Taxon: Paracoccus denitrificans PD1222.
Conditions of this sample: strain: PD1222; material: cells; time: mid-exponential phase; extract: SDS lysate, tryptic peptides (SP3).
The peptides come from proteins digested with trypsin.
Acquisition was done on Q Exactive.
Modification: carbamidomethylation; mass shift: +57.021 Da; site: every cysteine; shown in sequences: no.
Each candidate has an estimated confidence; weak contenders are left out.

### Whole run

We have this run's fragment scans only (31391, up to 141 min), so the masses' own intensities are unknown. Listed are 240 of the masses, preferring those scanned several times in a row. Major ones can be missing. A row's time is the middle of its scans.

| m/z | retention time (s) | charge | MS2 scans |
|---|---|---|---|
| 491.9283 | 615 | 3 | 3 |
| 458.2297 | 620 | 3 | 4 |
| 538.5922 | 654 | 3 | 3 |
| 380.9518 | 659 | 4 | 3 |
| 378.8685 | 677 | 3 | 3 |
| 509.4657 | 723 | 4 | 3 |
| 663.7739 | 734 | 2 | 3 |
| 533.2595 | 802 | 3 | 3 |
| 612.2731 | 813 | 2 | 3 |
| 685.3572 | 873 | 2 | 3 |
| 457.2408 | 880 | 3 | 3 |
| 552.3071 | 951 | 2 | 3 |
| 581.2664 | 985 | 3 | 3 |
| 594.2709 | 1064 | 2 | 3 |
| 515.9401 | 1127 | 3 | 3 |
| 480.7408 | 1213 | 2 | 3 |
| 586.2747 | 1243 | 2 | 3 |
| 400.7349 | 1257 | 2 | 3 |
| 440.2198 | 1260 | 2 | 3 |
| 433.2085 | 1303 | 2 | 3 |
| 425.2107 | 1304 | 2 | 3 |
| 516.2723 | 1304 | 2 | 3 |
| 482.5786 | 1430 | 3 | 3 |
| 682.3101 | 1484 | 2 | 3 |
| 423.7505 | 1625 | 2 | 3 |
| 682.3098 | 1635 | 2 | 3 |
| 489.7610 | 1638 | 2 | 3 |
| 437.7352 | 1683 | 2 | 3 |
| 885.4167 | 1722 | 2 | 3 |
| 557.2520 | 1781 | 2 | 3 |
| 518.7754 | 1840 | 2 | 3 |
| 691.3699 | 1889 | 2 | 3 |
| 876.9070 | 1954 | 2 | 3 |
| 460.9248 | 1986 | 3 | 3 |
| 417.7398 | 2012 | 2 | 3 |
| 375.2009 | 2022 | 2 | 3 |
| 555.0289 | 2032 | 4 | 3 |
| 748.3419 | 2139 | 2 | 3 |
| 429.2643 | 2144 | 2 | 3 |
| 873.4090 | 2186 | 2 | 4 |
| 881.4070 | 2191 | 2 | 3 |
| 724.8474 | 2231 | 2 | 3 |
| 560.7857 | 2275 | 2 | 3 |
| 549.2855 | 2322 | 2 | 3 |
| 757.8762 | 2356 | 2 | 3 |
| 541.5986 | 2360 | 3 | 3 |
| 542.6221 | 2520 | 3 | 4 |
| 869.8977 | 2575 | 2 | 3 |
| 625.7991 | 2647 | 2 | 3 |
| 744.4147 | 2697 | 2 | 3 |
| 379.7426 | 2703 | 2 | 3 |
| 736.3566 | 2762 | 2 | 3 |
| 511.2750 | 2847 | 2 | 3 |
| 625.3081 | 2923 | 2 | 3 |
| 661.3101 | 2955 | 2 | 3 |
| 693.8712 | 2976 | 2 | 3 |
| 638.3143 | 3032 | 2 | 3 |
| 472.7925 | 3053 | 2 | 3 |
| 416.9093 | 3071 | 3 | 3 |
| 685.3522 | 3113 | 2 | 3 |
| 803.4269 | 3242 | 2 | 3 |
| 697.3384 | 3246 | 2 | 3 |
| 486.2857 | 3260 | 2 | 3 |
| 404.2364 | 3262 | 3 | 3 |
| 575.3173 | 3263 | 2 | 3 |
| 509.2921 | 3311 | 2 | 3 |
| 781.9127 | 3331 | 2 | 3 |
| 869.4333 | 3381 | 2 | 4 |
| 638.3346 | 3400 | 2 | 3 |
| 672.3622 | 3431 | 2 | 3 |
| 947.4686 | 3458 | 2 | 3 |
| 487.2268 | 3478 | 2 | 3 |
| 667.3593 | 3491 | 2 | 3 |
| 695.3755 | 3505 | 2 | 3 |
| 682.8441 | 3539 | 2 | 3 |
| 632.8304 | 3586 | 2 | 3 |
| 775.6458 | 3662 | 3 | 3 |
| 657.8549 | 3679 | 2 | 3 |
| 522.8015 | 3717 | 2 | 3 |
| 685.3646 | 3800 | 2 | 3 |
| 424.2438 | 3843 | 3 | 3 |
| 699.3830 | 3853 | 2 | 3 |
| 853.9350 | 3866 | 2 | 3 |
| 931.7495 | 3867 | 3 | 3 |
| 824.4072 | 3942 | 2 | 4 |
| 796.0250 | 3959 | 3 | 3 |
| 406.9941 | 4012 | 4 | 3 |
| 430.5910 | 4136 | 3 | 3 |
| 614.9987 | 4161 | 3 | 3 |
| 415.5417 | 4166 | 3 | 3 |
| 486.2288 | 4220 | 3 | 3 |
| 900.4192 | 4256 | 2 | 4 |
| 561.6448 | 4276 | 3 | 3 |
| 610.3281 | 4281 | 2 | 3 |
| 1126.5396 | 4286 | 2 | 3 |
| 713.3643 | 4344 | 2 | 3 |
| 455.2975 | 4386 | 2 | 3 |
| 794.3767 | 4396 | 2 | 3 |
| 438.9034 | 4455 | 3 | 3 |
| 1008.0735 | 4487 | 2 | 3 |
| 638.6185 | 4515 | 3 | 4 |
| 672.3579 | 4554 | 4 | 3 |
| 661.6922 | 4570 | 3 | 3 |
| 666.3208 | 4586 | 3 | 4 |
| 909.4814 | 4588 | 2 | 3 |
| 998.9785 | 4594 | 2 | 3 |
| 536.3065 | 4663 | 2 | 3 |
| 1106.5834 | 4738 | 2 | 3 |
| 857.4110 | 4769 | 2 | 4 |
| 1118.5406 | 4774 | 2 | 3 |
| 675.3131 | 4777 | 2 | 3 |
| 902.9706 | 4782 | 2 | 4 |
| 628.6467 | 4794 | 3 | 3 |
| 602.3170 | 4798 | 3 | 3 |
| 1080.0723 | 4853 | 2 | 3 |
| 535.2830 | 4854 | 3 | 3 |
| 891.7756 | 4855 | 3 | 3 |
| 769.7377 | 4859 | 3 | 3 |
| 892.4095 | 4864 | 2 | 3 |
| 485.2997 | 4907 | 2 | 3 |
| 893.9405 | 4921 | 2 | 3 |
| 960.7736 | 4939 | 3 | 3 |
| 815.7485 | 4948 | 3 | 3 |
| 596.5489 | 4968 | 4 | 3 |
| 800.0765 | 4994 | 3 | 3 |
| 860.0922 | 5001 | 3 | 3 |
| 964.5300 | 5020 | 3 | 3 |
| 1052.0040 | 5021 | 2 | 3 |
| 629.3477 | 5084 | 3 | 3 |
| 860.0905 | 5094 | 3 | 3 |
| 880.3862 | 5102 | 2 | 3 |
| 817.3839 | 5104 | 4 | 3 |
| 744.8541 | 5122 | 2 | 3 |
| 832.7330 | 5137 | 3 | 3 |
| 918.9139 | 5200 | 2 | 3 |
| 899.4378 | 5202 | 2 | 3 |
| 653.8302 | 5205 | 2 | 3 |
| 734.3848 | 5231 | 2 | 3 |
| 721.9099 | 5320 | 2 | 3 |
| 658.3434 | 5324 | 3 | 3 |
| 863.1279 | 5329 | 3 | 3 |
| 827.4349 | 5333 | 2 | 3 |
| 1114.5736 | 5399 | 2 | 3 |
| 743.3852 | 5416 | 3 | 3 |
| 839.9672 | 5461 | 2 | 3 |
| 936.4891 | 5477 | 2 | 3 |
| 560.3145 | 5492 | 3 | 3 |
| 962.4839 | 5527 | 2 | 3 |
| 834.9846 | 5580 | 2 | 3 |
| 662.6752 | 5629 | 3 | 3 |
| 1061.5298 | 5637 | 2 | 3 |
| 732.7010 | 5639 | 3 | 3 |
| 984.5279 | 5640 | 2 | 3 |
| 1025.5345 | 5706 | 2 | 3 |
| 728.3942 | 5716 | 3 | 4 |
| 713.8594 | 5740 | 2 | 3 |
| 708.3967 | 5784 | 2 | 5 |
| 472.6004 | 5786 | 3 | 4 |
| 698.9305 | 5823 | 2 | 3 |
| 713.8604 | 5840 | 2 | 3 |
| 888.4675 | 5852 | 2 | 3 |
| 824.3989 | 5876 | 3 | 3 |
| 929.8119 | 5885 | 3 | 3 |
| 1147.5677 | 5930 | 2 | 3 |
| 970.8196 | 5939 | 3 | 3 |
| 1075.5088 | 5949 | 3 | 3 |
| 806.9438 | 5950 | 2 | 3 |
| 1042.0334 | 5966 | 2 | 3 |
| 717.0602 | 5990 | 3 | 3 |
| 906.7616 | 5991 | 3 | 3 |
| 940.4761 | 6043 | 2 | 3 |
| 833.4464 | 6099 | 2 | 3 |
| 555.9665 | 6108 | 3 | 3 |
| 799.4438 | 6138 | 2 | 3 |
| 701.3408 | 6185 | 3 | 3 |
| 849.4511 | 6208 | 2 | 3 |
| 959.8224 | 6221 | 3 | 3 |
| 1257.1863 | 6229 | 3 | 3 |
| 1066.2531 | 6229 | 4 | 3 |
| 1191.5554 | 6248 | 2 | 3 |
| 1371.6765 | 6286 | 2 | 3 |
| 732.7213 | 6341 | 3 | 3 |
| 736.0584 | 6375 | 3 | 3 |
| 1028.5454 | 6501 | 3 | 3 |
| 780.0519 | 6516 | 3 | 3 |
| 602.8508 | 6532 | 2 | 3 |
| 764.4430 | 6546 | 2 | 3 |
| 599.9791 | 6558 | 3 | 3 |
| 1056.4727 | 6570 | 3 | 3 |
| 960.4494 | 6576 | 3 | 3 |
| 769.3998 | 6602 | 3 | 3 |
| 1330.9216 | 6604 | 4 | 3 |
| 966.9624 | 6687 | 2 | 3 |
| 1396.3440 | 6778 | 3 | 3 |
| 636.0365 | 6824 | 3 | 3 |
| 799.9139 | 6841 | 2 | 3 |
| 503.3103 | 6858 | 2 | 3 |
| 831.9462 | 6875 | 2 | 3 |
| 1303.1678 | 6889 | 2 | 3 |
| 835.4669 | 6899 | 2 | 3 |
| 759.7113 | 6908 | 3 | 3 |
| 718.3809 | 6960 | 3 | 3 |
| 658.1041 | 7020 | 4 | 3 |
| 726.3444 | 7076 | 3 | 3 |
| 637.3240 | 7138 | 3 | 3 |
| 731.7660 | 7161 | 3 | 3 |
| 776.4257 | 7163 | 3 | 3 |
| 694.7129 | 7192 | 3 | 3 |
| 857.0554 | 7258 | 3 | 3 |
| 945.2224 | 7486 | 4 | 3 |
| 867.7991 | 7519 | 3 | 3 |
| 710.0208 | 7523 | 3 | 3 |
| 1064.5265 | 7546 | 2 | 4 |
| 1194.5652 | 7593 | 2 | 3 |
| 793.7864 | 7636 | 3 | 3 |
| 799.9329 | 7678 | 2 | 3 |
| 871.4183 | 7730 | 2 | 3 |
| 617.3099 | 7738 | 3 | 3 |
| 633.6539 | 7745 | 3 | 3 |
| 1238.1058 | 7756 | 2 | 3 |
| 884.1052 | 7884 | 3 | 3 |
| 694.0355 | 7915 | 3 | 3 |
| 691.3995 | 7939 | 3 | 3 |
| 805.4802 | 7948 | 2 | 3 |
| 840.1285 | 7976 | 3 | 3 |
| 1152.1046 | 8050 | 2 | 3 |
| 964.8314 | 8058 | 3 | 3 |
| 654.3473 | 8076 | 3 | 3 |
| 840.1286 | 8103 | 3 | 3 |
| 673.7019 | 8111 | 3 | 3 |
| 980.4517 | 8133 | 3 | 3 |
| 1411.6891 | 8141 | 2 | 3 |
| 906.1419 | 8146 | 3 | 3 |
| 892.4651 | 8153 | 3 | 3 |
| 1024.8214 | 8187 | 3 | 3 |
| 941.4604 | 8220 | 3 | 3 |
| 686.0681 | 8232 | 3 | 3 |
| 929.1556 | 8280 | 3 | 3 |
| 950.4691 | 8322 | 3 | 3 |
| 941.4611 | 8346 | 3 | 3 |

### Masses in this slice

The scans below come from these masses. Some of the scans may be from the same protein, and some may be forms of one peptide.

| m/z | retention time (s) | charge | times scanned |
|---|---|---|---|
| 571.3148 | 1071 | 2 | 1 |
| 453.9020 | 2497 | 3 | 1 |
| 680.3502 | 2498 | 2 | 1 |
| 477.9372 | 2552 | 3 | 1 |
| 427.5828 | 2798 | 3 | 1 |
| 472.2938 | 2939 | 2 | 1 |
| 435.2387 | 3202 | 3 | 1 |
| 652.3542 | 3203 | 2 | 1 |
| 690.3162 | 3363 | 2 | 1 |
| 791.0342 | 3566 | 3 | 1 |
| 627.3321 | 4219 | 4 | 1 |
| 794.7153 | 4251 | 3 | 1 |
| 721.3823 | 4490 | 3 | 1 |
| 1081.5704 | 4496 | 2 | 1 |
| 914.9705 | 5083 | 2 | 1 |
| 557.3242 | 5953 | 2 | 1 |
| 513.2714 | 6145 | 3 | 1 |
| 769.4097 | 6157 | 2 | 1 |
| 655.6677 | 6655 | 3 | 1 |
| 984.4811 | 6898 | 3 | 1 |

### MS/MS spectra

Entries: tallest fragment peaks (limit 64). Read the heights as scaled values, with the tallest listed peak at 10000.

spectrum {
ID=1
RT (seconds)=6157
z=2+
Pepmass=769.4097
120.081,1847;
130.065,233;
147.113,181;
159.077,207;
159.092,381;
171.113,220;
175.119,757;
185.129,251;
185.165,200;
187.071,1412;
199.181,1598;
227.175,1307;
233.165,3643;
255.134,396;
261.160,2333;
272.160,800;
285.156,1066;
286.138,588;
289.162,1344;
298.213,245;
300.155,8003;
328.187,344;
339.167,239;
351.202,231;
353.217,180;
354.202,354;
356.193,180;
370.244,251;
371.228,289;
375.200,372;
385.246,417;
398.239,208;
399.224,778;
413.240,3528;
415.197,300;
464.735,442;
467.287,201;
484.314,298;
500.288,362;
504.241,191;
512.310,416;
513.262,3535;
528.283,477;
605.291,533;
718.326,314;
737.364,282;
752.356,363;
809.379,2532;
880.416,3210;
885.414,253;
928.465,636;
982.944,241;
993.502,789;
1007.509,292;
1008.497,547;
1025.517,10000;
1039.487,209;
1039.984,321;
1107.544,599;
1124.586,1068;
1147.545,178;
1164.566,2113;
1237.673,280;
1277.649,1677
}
Call: FILGNLAGFTEAER
Confidence: 0.90
Also possible: n/a
Protein: Isoleucine--tRNA ligase (ileS, A1B835)
Ion assignments: Imm-F at 120.08; y1 at 175.12; a2 at 233.17; b2 at 261.16; internal-LGN at 285.16; internal-GNLA at 356.19; y3 at 375.20; internal-ILGN at 398.24; y4 at 504.24; b5-NH3 at 528.28; y5 at 605.29; y6 at 752.36; y7 at 809.38; y8 at 880.42; y9 at 993.50; y10 at 1107.54; y11-NH3 at 1147.55; y11 at 1164.57; y12 at 1277.65

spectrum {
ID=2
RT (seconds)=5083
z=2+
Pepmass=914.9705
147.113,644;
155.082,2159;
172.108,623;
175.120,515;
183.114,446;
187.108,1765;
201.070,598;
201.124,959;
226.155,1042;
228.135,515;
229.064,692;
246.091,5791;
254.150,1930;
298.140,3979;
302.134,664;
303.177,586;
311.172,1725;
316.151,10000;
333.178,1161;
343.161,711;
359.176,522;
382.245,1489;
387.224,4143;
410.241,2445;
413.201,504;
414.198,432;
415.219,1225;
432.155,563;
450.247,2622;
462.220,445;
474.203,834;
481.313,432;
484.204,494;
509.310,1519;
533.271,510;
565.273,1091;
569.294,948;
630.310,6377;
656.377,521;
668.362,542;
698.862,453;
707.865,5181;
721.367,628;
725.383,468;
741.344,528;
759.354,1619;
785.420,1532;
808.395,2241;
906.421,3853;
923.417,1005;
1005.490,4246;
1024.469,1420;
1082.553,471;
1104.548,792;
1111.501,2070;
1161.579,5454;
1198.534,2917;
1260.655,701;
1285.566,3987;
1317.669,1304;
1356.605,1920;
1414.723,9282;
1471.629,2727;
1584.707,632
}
Call: LSDVPGVGVVFEPAEGEK
Confidence: 0.99
Also possible: n/a
Protein: Isoleucine--tRNA ligase (ileS, A1B835)
Ion assignments: y1 at 147.11; internal-PG at 155.08; b2-H2O at 183.11; b2 at 201.12; internal-VPG at 254.15; b3-H2O at 298.14; internal-SDV at 302.13; internal-PGVG at 311.17; b3 at 316.15; y3 at 333.18; a4 at 387.22; internal-PGVGV at 410.24; b4 at 415.22; y4 at 462.22; internal-PAEGE at 484.20; internal-PGVGVV at 509.31; b6 at 569.29; y6 at 630.31; b7 at 668.36; y14-H2O 2+ at 698.86; y14 2+ at 707.87; b8 at 725.38; y7-H2O at 741.34; y7 at 759.35; y8 at 906.42; y9 at 1005.49; y11 at 1161.58; y12 at 1260.66; y13 at 1317.67; y14 at 1414.72
Probable second peptide in the scan: MNIDASSSTDSGVDFGAR, 2+, precursor 915.40. Ions: y1 at 175.12; b2 at 246.09; y3 at 303.18; b3 at 359.18; y4 at 450.25; b4 at 474.20; y5 at 565.27; y7 at 721.37; y8 at 808.40; y9 at 923.42; y10 at 1024.47; y11 at 1111.50; y12 at 1198.53; y13 at 1285.57; y14 at 1356.61; y15 at 1471.63; y16 at 1584.71

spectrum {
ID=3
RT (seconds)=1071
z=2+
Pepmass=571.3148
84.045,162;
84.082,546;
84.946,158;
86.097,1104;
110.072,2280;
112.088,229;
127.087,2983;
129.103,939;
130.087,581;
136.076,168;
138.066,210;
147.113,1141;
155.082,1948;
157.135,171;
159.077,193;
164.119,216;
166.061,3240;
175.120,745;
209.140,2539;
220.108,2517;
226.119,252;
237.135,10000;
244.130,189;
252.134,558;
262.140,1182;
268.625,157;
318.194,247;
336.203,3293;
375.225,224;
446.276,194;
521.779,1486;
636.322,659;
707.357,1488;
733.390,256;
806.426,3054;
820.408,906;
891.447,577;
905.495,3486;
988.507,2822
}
Call: VHVVASSSIDK
Confidence: 0.99
Also possible: n/a
Protein: Short-chain dehydrogenase/reductase SDR (Pden_0479, A1AZ97)
Ion assignments: Imm-K-NH3 at 84.08; Imm-L/I at 86.10; Imm-H at 110.07; y1-H2O at 129.10; y1-NH3 at 130.09; y1 at 147.11; internal-AS at 159.08; a2 at 209.14; b2 at 237.14; y2-H2O at 244.13; y2 at 262.14; b3-H2O at 318.19; b3 at 336.20; y3 at 375.23; y10 2+ at 521.78; y6 at 636.32; y7 at 707.36; y8 at 806.43; y9 at 905.50

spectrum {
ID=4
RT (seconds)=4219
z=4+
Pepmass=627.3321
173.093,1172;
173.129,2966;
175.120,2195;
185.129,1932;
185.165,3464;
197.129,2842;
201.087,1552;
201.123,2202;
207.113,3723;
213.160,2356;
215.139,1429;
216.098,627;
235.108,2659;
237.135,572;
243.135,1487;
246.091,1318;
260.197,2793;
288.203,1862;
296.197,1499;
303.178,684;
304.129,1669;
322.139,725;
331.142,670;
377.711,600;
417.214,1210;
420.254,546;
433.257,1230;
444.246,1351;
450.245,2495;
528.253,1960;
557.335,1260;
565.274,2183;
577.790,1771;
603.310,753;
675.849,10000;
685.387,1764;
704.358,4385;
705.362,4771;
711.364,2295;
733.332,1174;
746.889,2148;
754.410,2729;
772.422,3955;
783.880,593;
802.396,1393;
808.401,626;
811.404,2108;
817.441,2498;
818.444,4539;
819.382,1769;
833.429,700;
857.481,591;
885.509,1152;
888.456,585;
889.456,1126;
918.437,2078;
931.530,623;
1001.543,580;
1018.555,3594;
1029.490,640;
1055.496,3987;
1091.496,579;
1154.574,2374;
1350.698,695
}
Call: TDKVIGASLEAAPVVHVDEADELK
Confidence: 0.99
Also possible: n/a
Protein: Isoleucine--tRNA ligase (ileS, A1B835)
Ion assignments: b3 2+ at 173.09; internal-SL-CO at 173.13; internal-VI-CO at 185.17; internal-PV at 197.13; internal-EA at 201.09; internal-SL at 201.12; internal-VI at 213.16; internal-LE-CO at 215.14; internal-GAS at 216.10; internal-VH at 237.14; internal-LE at 243.14; y2 at 260.20; internal-PVV at 296.20; b8-H2O 2+ at 377.71; internal-PVVH at 433.26; b4 at 444.25; y9 2+ at 528.25; b5 at 557.34; y10 2+ at 577.79; y12 2+ at 675.85; b7 at 685.39; y6 at 704.36; y13 2+ at 711.36; y14 2+ at 746.89; b8-H2O at 754.41; b8 at 772.42; y15-H2O 2+ at 802.40; y15 2+ at 811.40; y7 at 819.38; b9 at 885.51; y8 at 918.44; y9 at 1055.50; y10 at 1154.57; y12 at 1350.70

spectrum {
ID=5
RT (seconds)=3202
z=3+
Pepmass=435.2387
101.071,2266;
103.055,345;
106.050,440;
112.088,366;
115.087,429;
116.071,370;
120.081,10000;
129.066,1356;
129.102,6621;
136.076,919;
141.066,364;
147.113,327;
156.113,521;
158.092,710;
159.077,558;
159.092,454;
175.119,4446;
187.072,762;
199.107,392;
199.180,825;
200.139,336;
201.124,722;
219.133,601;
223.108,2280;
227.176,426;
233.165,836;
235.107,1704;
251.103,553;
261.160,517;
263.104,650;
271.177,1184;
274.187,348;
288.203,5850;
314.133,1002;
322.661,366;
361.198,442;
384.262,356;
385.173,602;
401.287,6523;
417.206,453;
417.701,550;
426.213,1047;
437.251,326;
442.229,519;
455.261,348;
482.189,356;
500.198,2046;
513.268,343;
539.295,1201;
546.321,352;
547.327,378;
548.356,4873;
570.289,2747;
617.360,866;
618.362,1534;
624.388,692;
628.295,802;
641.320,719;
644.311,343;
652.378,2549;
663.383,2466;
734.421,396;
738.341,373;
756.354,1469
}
Call: GAKPTDADFLLR
Confidence: 0.99
Also possible: n/a
Protein: Isoleucine--tRNA ligase (ileS, A1B835)
Ion assignments: a2 at 101.07; Imm-R-NH3 at 112.09; b3-H2O 2+ at 120.08; b2 at 129.07; y1-NH3 at 158.09; internal-DA-CO at 159.08; y1 at 175.12; internal-DA at 187.07; internal-PT at 199.11; internal-LL-CO at 199.18; internal-AK at 200.14; internal-LL at 227.18; internal-FL-CO at 233.17; internal-DF-CO at 235.11; internal-FL at 261.16; internal-DF at 263.10; y2-NH3 at 271.18; y2 at 288.20; internal-PTD at 314.13; y3-NH3 at 384.26; internal-PTDA at 385.17; y3 at 401.29; b5-H2O at 437.25; internal-KPTD at 442.23; b5 at 455.26; internal-PTDAD at 500.20; y4 at 548.36; b6 at 570.29; b7 at 641.32; y5 at 663.38; y6 at 734.42; b8-H2O at 738.34; b8 at 756.35

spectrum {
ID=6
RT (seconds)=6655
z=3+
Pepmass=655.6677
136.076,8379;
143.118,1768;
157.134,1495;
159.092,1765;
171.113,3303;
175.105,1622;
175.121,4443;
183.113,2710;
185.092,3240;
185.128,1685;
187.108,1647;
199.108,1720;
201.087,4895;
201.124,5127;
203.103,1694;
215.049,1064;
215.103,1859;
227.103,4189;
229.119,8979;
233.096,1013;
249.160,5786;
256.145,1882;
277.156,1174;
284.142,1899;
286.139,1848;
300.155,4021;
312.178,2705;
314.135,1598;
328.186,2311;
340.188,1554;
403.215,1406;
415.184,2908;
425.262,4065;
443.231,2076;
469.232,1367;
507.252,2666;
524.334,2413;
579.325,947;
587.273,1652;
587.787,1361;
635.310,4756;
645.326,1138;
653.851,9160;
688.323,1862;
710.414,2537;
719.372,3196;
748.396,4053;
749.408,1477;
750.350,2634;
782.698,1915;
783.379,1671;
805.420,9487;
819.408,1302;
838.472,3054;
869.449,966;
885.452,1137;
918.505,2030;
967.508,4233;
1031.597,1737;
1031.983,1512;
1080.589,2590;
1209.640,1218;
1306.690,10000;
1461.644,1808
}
Call: IDVAEMPELEQWVLHR
Confidence: 0.99
Also possible: n/a
Protein: Isoleucine--tRNA ligase (ileS, A1B835)
Ion assignments: Imm-W at 159.09; y1 at 175.12; a2 at 201.12; b2 at 229.12; internal-DVA at 286.14; internal-VAE at 300.16; y2 at 312.18; b3 at 328.19; internal-PEL at 340.19; internal-DVAE at 415.18; y3 at 425.26; internal-PELE at 469.23; y4 at 524.33; y10-NH3 2+ at 645.33; y10 2+ at 653.85; y5 at 710.41; y11 2+ at 719.37; y13 2+ at 819.41; y6 at 838.47; y7 at 967.51; y8 at 1080.59; y9 at 1209.64; y10 at 1306.69

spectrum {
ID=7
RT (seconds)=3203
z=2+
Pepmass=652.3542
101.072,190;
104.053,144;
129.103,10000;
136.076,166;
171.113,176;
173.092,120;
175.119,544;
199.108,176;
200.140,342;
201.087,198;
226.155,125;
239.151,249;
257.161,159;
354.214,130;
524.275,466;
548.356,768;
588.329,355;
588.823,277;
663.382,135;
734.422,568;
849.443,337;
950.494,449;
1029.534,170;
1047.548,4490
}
The same neutral mass as scan 5, at another charge and at about the same time. Shared peaks include that scan's y1, y4, y5 and y6.
Call: GAKPTDADFLLR
Confidence: 0.99
Also possible: n/a
Protein: Isoleucine--tRNA ligase (ileS, A1B835)
Ion assignments: a2 at 101.07; internal-PT-CO at 171.11; y1 at 175.12; internal-PT at 199.11; internal-AK at 200.14; internal-KP at 226.16; b3-H2O at 239.15; b3 at 257.16; b4 at 354.21; y9 2+ at 524.28; y4 at 548.36; y10 2+ at 588.33; y5 at 663.38; y6 at 734.42; y7 at 849.44; y8 at 950.49; y9-H2O at 1029.53; y9 at 1047.55

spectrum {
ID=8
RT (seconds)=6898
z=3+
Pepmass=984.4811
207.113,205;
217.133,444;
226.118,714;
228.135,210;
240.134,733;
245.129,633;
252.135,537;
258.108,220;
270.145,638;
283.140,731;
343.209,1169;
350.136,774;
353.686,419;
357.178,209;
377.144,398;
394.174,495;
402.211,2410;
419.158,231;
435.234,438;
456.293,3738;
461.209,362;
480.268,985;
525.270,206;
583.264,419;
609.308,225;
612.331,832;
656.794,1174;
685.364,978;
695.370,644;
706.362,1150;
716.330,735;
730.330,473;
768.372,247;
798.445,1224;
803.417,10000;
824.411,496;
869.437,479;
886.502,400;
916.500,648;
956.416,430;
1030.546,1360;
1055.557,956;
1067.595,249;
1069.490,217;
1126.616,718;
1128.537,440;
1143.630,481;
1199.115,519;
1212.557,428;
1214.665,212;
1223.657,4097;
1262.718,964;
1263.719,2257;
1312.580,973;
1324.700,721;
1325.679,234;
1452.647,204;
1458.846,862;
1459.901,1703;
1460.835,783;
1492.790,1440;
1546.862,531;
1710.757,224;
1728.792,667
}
Call: FPSEDGSVHLQDFPATPAAWLNDPLAR
Confidence: 0.99
Also possible: n/a
Protein: Isoleucine--tRNA ligase (ileS, A1B835)
Ion assignments: a2 at 217.13; internal-PAA at 240.13; b2 at 245.13; internal-PAT-H2O at 252.14; internal-PAT at 270.15; internal-LQD at 357.18; y4 at 456.29; b4 at 461.21; y11 2+ at 612.33; b12 2+ at 656.79; y6 at 685.36; b13 2+ at 730.33; y7 at 798.45; y16-NH3 2+ at 869.44; b9 at 956.42; y9 at 1055.56; b10 at 1069.49; y10 at 1126.62; y11 at 1223.66; b12 at 1312.58; y12 at 1324.70; y14 at 1492.79; b16 at 1728.79

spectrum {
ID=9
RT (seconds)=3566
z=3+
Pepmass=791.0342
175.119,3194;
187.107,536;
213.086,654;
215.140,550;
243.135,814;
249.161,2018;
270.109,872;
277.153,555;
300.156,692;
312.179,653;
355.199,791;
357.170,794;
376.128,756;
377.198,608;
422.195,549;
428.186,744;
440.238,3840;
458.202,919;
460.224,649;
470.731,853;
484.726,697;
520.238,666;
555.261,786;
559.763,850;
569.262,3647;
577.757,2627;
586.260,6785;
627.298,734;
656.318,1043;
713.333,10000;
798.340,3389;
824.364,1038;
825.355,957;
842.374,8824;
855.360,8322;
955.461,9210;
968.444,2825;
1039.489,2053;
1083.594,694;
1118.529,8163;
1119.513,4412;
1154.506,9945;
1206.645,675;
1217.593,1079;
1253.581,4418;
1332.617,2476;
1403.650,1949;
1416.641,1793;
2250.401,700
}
Call: DRADGAPDGIADVYLEGTDQHR
Confidence: 0.99
Also possible: n/a
Protein: Isoleucine--tRNA ligase (ileS, A1B835)
Ion assignments: y1 at 175.12; internal-PD at 213.09; internal-LE-CO at 215.14; internal-LE at 243.14; internal-YL-CO at 249.16; internal-PDG at 270.11; internal-YL at 277.15; internal-IAD at 300.16; y2 at 312.18; y6 2+ at 357.17; b9 2+ at 428.19; y3 at 440.24; b4 at 458.20; b10 2+ at 484.73; b11 2+ at 520.24; y4 at 555.26; y9 2+ at 559.76; b12 2+ at 577.76; b6 at 586.26; b13 2+ at 627.30; y5 at 656.32; y6 at 713.33; b8 at 798.34; y7-H2O at 824.36; y7-NH3 at 825.36; y7 at 842.37; b9 at 855.36; y8 at 955.46; b10 at 968.44; b11 at 1039.49; y9 at 1118.53; b12 at 1154.51; y10 at 1217.59; b13 at 1253.58; y11 at 1332.62; y12 at 1403.65; b14 at 1416.64

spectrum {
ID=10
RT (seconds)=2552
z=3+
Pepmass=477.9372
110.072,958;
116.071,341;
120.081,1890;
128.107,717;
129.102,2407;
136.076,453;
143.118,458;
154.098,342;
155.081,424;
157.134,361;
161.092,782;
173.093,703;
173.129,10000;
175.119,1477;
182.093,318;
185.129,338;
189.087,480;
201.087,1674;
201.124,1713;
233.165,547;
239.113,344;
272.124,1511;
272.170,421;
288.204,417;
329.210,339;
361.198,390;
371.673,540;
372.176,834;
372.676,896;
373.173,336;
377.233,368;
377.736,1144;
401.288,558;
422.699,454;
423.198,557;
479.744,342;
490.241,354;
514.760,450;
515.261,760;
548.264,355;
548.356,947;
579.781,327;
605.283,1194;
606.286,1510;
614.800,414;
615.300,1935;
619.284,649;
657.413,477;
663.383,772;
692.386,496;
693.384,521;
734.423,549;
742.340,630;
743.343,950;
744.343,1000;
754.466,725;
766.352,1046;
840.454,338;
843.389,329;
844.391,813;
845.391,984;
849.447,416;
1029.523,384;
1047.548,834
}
Against scan 5, the neutral mass is about 128.10 Da heavier. Shared peaks include that scan's y1, y2, y3, y4, y5 and y6.
Call: KGAKPTDADFLLR
Confidence: 0.90
Also possible: n/a
Protein: Isoleucine--tRNA ligase (ileS, A1B835)
Ion assignments: b3-H2O 2+ at 120.08; y1 at 175.12; y2 at 288.20; y3 at 401.29; y4 at 548.36; y5 at 663.38; y6 at 734.42; y7 at 849.45; y9 at 1047.55
Probable second peptide in the scan: SIAEALTHGGMANR, 3+, precursor 476.57. Ions: b2 at 201.12; y5 at 548.26; y6 at 605.28; y7 at 742.34; y8 at 843.39

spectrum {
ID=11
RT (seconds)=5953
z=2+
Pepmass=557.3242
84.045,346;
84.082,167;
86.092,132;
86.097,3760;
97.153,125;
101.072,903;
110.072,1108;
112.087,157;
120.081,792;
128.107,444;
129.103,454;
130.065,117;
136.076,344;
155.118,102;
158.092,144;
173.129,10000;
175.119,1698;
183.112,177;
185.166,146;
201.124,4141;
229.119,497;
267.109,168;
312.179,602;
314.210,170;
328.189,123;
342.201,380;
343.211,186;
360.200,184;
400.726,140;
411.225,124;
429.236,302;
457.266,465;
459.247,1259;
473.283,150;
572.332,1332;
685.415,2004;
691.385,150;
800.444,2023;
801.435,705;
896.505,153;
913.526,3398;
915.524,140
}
Call: TVLDLLFHR
Confidence: 0.99
Also possible: n/a
Protein: Isoleucine--tRNA ligase (ileS, A1B835)
Ion assignments: Imm-L/I at 86.10; Imm-H at 110.07; Imm-R-NH3 at 112.09; Imm-F at 120.08; y1-NH3 at 158.09; a2 at 173.13; y1 at 175.12; b2-H2O at 183.11; b2 at 201.12; internal-LD at 229.12; y2 at 312.18; b3 at 314.21; internal-VLD at 328.19; internal-LDL at 342.20; y5 2+ at 343.21; y6 2+ at 400.73; b4-H2O at 411.23; b4 at 429.24; y7 2+ at 457.27; y3 at 459.25; y4 at 572.33; y5 at 685.42; y6 at 800.44; y7-NH3 at 896.51; y7 at 913.53

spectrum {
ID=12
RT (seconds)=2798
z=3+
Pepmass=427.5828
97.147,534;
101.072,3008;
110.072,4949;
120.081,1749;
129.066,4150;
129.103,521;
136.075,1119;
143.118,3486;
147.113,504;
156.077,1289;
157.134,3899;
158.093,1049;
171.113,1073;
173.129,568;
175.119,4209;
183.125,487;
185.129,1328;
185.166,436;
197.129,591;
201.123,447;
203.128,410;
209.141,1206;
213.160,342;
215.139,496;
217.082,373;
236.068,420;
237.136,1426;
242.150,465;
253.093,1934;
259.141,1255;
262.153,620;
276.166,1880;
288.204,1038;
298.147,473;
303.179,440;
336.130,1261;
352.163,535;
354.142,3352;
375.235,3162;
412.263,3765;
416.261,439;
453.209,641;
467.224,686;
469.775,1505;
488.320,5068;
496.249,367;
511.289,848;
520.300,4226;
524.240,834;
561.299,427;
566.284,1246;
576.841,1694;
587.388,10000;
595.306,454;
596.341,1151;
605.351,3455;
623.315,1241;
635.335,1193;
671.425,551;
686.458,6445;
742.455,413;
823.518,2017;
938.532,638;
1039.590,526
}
Call: AGLTDHVVIVTR
Confidence: 0.99
Also possible: n/a
Protein: Impact N-terminal domain-containing protein (Pden_1261, A1B1H2)
Ion assignments: a2 at 101.07; Imm-H at 110.07; b2 at 129.07; internal-GL-CO at 143.12; y1-NH3 at 158.09; internal-GL at 171.11; internal-VT-CO at 173.13; y1 at 175.12; internal-VI-CO at 185.17; internal-LT-H2O at 197.13; internal-VT at 201.12; internal-HV-CO at 209.14; internal-VI at 213.16; internal-LT at 215.14; internal-TD at 217.08; internal-HV at 237.14; b3 at 242.15; internal-DH at 253.09; y2-NH3 at 259.14; y2 at 276.17; b6 2+ at 298.15; internal-TDH-H2O at 336.13; internal-DHV at 352.16; internal-TDH at 354.14; y3 at 375.24; y7 2+ at 412.26; internal-TDHV at 453.21; internal-LTDH at 467.22; y8 2+ at 469.78; y4 at 488.32; y9-H2O 2+ at 511.29; y9 2+ at 520.30; y10 2+ at 576.84; y5 at 587.39; y11-H2O 2+ at 596.34; y11 2+ at 605.35; y6 at 686.46; y7 at 823.52; y9 at 1039.59

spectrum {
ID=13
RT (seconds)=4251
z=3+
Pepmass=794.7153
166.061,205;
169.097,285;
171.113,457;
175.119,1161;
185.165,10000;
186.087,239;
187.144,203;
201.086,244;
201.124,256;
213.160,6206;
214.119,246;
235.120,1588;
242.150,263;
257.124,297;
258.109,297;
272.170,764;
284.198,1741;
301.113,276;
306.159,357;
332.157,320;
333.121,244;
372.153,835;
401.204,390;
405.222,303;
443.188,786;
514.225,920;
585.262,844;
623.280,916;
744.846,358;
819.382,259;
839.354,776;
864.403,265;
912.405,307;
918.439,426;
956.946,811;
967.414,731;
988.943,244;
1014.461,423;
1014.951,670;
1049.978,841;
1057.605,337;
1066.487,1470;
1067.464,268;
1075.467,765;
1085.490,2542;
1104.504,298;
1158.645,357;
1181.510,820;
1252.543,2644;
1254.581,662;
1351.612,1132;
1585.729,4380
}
Call: IVAADGQAAPHVADVQSEWMMR
Confidence: 0.99
Also possible: n/a
Protein: Short-chain dehydrogenase/reductase SDR (Pden_0479, A1AZ97)
Ion assignments: internal-AP at 169.10; internal-VA at 171.11; y1 at 175.12; a2 at 185.17; internal-GQ at 186.09; b2 at 213.16; internal-PH at 235.12; internal-VAA at 242.15; internal-GQA at 257.12; internal-AAD at 258.11; b3 at 284.20; internal-DGQ at 301.11; y2 at 306.16; internal-ADGQ at 372.15; internal-APHV at 405.22; y4 at 623.28; y12 2+ at 744.85; y6 at 839.35; y15 2+ at 864.40; y17 2+ at 956.95; y7 at 967.41; y18 2+ at 1014.46; y19 2+ at 1049.98; y8 at 1066.49; y20 2+ at 1085.49; b21 2+ at 1104.50; y9 at 1181.51; y10 at 1252.54; y11 at 1351.61; y13 at 1585.73

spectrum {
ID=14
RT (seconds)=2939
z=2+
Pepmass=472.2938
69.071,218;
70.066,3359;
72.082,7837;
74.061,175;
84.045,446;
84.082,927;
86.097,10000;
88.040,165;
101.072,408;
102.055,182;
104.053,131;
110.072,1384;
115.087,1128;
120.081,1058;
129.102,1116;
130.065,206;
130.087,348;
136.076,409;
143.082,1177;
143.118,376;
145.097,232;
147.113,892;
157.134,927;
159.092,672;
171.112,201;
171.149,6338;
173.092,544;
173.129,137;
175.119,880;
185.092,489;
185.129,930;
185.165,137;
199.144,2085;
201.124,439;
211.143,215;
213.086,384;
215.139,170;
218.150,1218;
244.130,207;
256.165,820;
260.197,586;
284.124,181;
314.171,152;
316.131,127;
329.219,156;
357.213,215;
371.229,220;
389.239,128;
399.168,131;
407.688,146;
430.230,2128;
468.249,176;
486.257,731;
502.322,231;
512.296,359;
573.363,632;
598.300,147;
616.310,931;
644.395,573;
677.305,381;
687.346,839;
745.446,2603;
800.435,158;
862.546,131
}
Call: VVTAALEIK
Confidence: 0.99
Also possible: n/a
Protein: Isoleucine--tRNA ligase (ileS, A1B835)
Ion assignments: Imm-V at 72.08; Imm-T at 74.06; Imm-E-H2O at 84.05; Imm-K-NH3 at 84.08; Imm-L/I at 86.10; Imm-E at 102.06; y1-H2O at 129.10; y1-NH3 at 130.09; internal-TA-CO at 145.10; y1 at 147.11; internal-AL-CO at 157.13; a2 at 171.15; internal-TA at 173.09; internal-VT-CO at 173.13; internal-AL at 185.13; b2 at 199.14; internal-VT at 201.12; internal-TAA at 244.13; y2 at 260.20; internal-ALE at 314.17; internal-TAAL at 357.21; b4 at 371.23; y3 at 389.24; y4 at 502.32; y5 at 573.36; y6 at 644.40; y7 at 745.45
Probable second peptide in the scan: AAIAWPDAK, 2+, precursor 471.76. Ions: b2 at 143.08; y2 at 218.15; b3 at 256.17; y4 at 430.23; y5 at 616.31; y6 at 687.35; y7 at 800.44

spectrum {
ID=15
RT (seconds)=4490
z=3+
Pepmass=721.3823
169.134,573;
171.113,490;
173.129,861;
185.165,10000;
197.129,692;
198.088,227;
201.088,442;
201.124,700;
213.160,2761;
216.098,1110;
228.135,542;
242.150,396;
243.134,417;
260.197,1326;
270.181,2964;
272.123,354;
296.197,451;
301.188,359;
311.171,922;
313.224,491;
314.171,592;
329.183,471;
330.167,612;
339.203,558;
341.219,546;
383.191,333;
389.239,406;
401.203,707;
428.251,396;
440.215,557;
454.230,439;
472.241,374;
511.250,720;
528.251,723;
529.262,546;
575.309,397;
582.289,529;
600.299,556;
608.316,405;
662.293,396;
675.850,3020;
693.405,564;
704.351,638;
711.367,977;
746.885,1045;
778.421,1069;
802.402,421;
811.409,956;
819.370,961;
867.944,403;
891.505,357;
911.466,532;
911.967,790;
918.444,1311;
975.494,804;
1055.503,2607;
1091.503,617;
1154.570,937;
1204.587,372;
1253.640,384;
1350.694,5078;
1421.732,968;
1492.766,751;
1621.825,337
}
Relative to scan 4, the neutral mass is about 344.17 Da lighter. Shared peaks include scan 4's y9, y9 2+, y10, y12, y12 2+, y13 2+, y14 2+ and y15 2+. Shifted by that mass: that scan's b5 to 213.16 (b2 here), b7 to 341.22 (b4 here), b8 to 428.25 (b5 here).
Call: VIGASLEAAPVVHVDEADELK
Confidence: 0.99
Also possible: n/a
Protein: Isoleucine--tRNA ligase (ileS, A1B835)
Ion assignments: internal-PV-CO at 169.13; internal-IG at 171.11; internal-SL-CO at 173.13; a2 at 185.17; internal-PV at 197.13; internal-GAS-H2O at 198.09; internal-EA at 201.09; internal-SL at 201.12; b2 at 213.16; internal-GAS at 216.10; internal-IGA at 242.15; internal-LE at 243.13; y2 at 260.20; b3 at 270.18; internal-EAA at 272.12; internal-PVV at 296.20; a4 at 313.22; internal-LEA at 314.17; internal-IGAS at 329.18; internal-SLE at 330.17; internal-AAPV at 339.20; b4 at 341.22; y3 at 389.24; internal-ASLE at 401.20; b5 at 428.25; y9 2+ at 528.25; y5 at 575.31; y12 2+ at 675.85; y6 at 704.35; y13 2+ at 711.37; y14 2+ at 746.89; y15-H2O 2+ at 802.40; y15 2+ at 811.41; y7 at 819.37; y16 2+ at 867.94; y17 2+ at 911.47; y17 2+ iso1 at 911.97; y8 at 918.44; y19 2+ at 975.49; y9 at 1055.50; y10 at 1154.57; y11 at 1253.64; y12 at 1350.69; y13 at 1421.73; y14 at 1492.77

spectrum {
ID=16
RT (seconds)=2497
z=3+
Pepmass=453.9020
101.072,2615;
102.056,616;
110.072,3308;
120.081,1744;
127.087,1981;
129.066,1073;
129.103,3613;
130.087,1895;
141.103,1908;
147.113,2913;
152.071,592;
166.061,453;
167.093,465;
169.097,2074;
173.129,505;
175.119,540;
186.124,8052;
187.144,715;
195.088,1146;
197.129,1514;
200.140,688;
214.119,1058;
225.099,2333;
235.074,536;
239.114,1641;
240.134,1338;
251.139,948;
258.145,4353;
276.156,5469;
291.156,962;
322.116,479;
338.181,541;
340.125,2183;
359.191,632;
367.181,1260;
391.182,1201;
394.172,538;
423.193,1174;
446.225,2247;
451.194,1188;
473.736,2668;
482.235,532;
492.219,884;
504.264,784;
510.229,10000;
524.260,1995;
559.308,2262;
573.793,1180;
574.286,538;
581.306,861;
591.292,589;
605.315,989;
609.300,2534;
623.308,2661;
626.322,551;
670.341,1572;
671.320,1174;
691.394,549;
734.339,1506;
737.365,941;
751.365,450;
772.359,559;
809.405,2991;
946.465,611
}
Call: NVVTHGFTLDEK
Confidence: 0.99
Also possible: n/a
Protein: Isoleucine--tRNA ligase (ileS, A1B835)
Ion assignments: Imm-E at 102.06; Imm-H at 110.07; Imm-F at 120.08; y1-H2O at 129.10; y1-NH3 at 130.09; y1 at 147.11; a2 at 186.12; b2 at 214.12; y2-H2O at 258.15; y2 at 276.16; internal-VTH at 338.18; y3 at 391.18; y8 2+ at 473.74; y4 at 504.26; y9 2+ at 524.26; y10 2+ at 573.79; b6-NH3 at 591.29; y5 at 605.32; y7 at 809.41; y8 at 946.47
Probable second peptide in the scan: SHDLGVQISM[+15.9949]EK, 3+, precursor 453.89. Ions: b2 at 225.10; b3 at 340.13; y3 at 423.19; b5 at 510.23; b6 at 609.30; y5 at 623.31; y6 at 751.37

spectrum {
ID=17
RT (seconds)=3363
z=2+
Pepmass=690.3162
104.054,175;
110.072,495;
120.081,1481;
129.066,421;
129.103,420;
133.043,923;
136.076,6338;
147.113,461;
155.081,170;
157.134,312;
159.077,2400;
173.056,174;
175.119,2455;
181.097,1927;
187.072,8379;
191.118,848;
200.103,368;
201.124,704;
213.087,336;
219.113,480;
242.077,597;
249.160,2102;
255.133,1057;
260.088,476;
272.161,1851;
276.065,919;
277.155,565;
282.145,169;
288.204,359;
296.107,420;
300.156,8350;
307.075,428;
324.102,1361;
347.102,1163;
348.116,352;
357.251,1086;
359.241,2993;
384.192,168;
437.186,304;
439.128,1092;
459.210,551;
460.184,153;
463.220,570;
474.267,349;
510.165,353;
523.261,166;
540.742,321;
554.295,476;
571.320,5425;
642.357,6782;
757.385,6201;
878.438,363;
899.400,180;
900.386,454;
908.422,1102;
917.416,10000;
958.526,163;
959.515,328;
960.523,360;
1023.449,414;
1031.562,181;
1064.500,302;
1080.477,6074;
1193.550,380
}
Call: DALYCDAPDALR
Confidence: 0.99
Also possible: n/a
Protein: Isoleucine--tRNA ligase (ileS, A1B835)
Ion assignments: Imm-C(cam) at 133.04; Imm-Y at 136.08; a2 at 159.08; y1 at 175.12; b2 at 187.07; internal-PD at 213.09; internal-LY-CO at 249.16; a3 at 272.16; internal-CD at 276.07; internal-LY at 277.16; b3-H2O at 282.15; y2 at 288.20; internal-YC-CO at 296.11; b3 at 300.16; internal-YC at 324.10; internal-CDA at 347.10; y3 at 359.24; internal-LYC at 437.19; internal-YCD at 439.13; y8 2+ at 459.21; b4 at 463.22; y4 at 474.27; internal-YCDA at 510.17; y9 2+ at 540.74; y5-NH3 at 554.30; y5 at 571.32; y6 at 642.36; y7 at 757.39; y8-H2O at 899.40; y8-NH3 at 900.39; y8 at 917.42; y9 at 1080.48

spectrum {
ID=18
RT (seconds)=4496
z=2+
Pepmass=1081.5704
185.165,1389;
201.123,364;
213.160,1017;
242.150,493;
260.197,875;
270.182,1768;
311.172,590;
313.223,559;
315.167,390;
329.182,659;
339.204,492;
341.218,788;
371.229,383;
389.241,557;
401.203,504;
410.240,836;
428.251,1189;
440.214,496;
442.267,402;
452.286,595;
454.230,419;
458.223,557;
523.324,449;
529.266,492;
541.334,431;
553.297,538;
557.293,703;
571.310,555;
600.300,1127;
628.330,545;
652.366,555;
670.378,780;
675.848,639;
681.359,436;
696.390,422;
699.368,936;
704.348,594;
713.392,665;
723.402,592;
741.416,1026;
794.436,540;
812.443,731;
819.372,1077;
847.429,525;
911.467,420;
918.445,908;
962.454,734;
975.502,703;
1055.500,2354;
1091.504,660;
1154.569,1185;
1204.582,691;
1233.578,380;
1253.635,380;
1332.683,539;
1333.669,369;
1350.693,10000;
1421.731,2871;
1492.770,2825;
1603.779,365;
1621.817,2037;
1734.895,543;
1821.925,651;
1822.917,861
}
The same neutral mass as scan 15, at another charge and at about the same time. Shared peaks include scan 15's y10, y11, y12, y12 2+, y13, y14, y17 2+ and y19 2+.
Call: VIGASLEAAPVVHVDEADELK
Confidence: 0.99
Also possible: n/a
Protein: Isoleucine--tRNA ligase (ileS, A1B835)
Ion assignments: a2 at 185.17; internal-SL at 201.12; b2 at 213.16; internal-IGA at 242.15; y2 at 260.20; b3 at 270.18; a4 at 313.22; internal-IGAS at 329.18; internal-AAPV at 339.20; b4 at 341.22; y3-H2O at 371.23; y3 at 389.24; internal-ASLE at 401.20; b5-H2O at 410.24; b5 at 428.25; b6-H2O at 523.32; b6 at 541.33; y5-H2O at 557.29; b7-H2O at 652.37; b7 at 670.38; y12 2+ at 675.85; y6 at 704.35; b8-H2O at 723.40; b8 at 741.42; y7 at 819.37; y17 2+ at 911.47; y8 at 918.45; y19 2+ at 975.50; y9 at 1055.50; y10 at 1154.57; y11 at 1253.64; y12-H2O at 1332.68; y12-NH3 at 1333.67; y12 at 1350.69; y13 at 1421.73; y14 at 1492.77; y15 at 1621.82; y16 at 1734.90; y17 at 1821.93; y17 iso1 at 1822.92

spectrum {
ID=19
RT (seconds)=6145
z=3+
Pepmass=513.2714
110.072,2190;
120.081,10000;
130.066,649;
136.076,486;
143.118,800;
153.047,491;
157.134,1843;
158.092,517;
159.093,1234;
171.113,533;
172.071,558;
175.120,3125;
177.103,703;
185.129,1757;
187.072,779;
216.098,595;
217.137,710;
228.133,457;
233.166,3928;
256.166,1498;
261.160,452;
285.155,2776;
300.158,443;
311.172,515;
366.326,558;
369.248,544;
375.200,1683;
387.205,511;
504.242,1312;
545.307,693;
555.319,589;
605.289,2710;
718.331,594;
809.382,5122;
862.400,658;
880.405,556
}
The same neutral mass as scan 1, at another charge and at about the same time. Shared peaks include that scan's b2, y1, y3, y4, y5, y7 and y8.
Call: FILGNLAGFTEAER
Confidence: 0.99
Also possible: n/a
Protein: Isoleucine--tRNA ligase (ileS, A1B835)
Ion assignments: Imm-F at 120.08; internal-LG-CO at 143.12; internal-LA-CO at 157.13; y1-NH3 at 158.09; internal-LG at 171.11; internal-GN at 172.07; y1 at 175.12; internal-LA at 185.13; internal-NL at 228.13; a2 at 233.17; b2 at 261.16; internal-LGN at 285.16; y3 at 375.20; y4 at 504.24; b5 at 545.31; y5 at 605.29; y7 at 809.38; y8-H2O at 862.40; y8 at 880.41

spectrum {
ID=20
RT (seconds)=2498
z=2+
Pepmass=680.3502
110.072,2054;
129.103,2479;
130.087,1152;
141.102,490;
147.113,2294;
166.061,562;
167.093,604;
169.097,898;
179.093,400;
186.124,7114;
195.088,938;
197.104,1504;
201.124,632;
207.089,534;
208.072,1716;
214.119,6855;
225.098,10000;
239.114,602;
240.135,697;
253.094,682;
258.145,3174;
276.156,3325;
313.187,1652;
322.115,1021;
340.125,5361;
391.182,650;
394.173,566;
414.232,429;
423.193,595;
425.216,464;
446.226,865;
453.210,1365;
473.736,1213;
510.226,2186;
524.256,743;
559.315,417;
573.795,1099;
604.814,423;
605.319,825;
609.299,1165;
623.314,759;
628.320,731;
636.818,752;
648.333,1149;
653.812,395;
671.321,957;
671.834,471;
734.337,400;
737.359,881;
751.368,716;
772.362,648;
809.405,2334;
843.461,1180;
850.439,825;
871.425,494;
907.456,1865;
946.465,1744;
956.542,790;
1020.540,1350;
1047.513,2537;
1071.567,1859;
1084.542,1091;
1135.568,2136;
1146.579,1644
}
The same neutral mass as scan 16, in a different charge state and at about the same time. Shared peaks include scan 16's y2, y3, y5, y7, y8, y8 2+, y9 2+ and y10 2+.
Call: NVVTHGFTLDEK
Confidence: 0.99
Also possible: n/a
Protein: Isoleucine--tRNA ligase (ileS, A1B835)
Ion assignments: Imm-H at 110.07; y1-H2O at 129.10; y1-NH3 at 130.09; y1 at 147.11; internal-HG-CO at 167.09; a2 at 186.12; internal-HG at 195.09; internal-VT at 201.12; b2 at 214.12; internal-TH at 239.11; y2-H2O at 258.15; y2 at 276.16; b3 at 313.19; y3 at 391.18; b4 at 414.23; y8 2+ at 473.74; y9 2+ at 524.26; y10 2+ at 573.80; y5 at 605.32; p-NH3 2+ at 671.83; y7 at 809.41; y8 at 946.47; y9 at 1047.51; b10 at 1084.54; y10 at 1146.58
Probable second peptide in the scan: SHDLGVQISM[+15.9949]EK, 2+, precursor 680.33. Ions: b2 at 225.10; b3 at 340.13; y3 at 423.19; b4 at 453.21; y4 at 510.23; b6 at 609.30; b7 at 737.36; y6 at 751.37; b8 at 850.44; y8 at 907.46; y9 at 1020.54; y10 at 1135.57

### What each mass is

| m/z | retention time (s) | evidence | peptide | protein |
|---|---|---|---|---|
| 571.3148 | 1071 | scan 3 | VHVVASSSIDK | Short-chain dehydrogenase/reductase SDR (A1AZ97) |
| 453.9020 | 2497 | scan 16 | NVVTHGFTLDEK | ileS |
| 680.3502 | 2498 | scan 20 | NVVTHGFTLDEK | ileS |
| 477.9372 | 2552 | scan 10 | KGAKPTDADFLLR | ileS |
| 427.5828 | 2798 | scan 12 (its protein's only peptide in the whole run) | AGLTDHVVIVTR | Impact N-terminal domain-containing protein (A1B1H2) (rests on one peptide) |
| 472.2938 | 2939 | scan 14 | VVTAALEIK | ileS |
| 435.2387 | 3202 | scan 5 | GAKPTDADFLLR | ileS |
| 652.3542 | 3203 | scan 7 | GAKPTDADFLLR | ileS |
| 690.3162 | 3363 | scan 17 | DALYCDAPDALR | ileS |
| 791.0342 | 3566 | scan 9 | DRADGAPDGIADVYLEGTDQHR | ileS |
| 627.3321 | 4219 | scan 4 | TDKVIGASLEAAPVVHVDEADELK | ileS |
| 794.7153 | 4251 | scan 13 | IVAADGQAAPHVADVQSEWMMR | Short-chain dehydrogenase/reductase SDR (A1AZ97) |
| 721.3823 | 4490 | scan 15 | VIGASLEAAPVVHVDEADELK | ileS |
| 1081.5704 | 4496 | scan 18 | VIGASLEAAPVVHVDEADELK | ileS |
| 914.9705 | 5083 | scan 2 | LSDVPGVGVVFEPAEGEK | ileS |
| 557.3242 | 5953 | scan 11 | TVLDLLFHR | ileS |
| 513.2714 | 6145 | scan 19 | FILGNLAGFTEAER | ileS |
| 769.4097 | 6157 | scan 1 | FILGNLAGFTEAER | ileS |
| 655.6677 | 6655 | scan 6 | IDVAEMPELEQWVLHR | ileS |
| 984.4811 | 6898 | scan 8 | FPSEDGSVHLQDFPATPAAWLNDPLAR | ileS |

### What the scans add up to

- Scans 1, 2, 4, 5, 6, 7, 8, 9, 10, 11, 14, 15, 16, 17, 18, 19 and 20: 13 peptides of Isoleucine--tRNA ligase (ileS, A1B835). These scans cover residues 534-546, 608-629, 650-661, 723-752, 794-805, 811-819, 840-866, 877-885, 887-910 and 940-957 of its 987 residues.
- Scans 3 and 13: 2 peptides of Short-chain dehydrogenase/reductase SDR (Pden_0479, A1AZ97). These scans cover residues 33-43 and 51-72 of its 257 residues.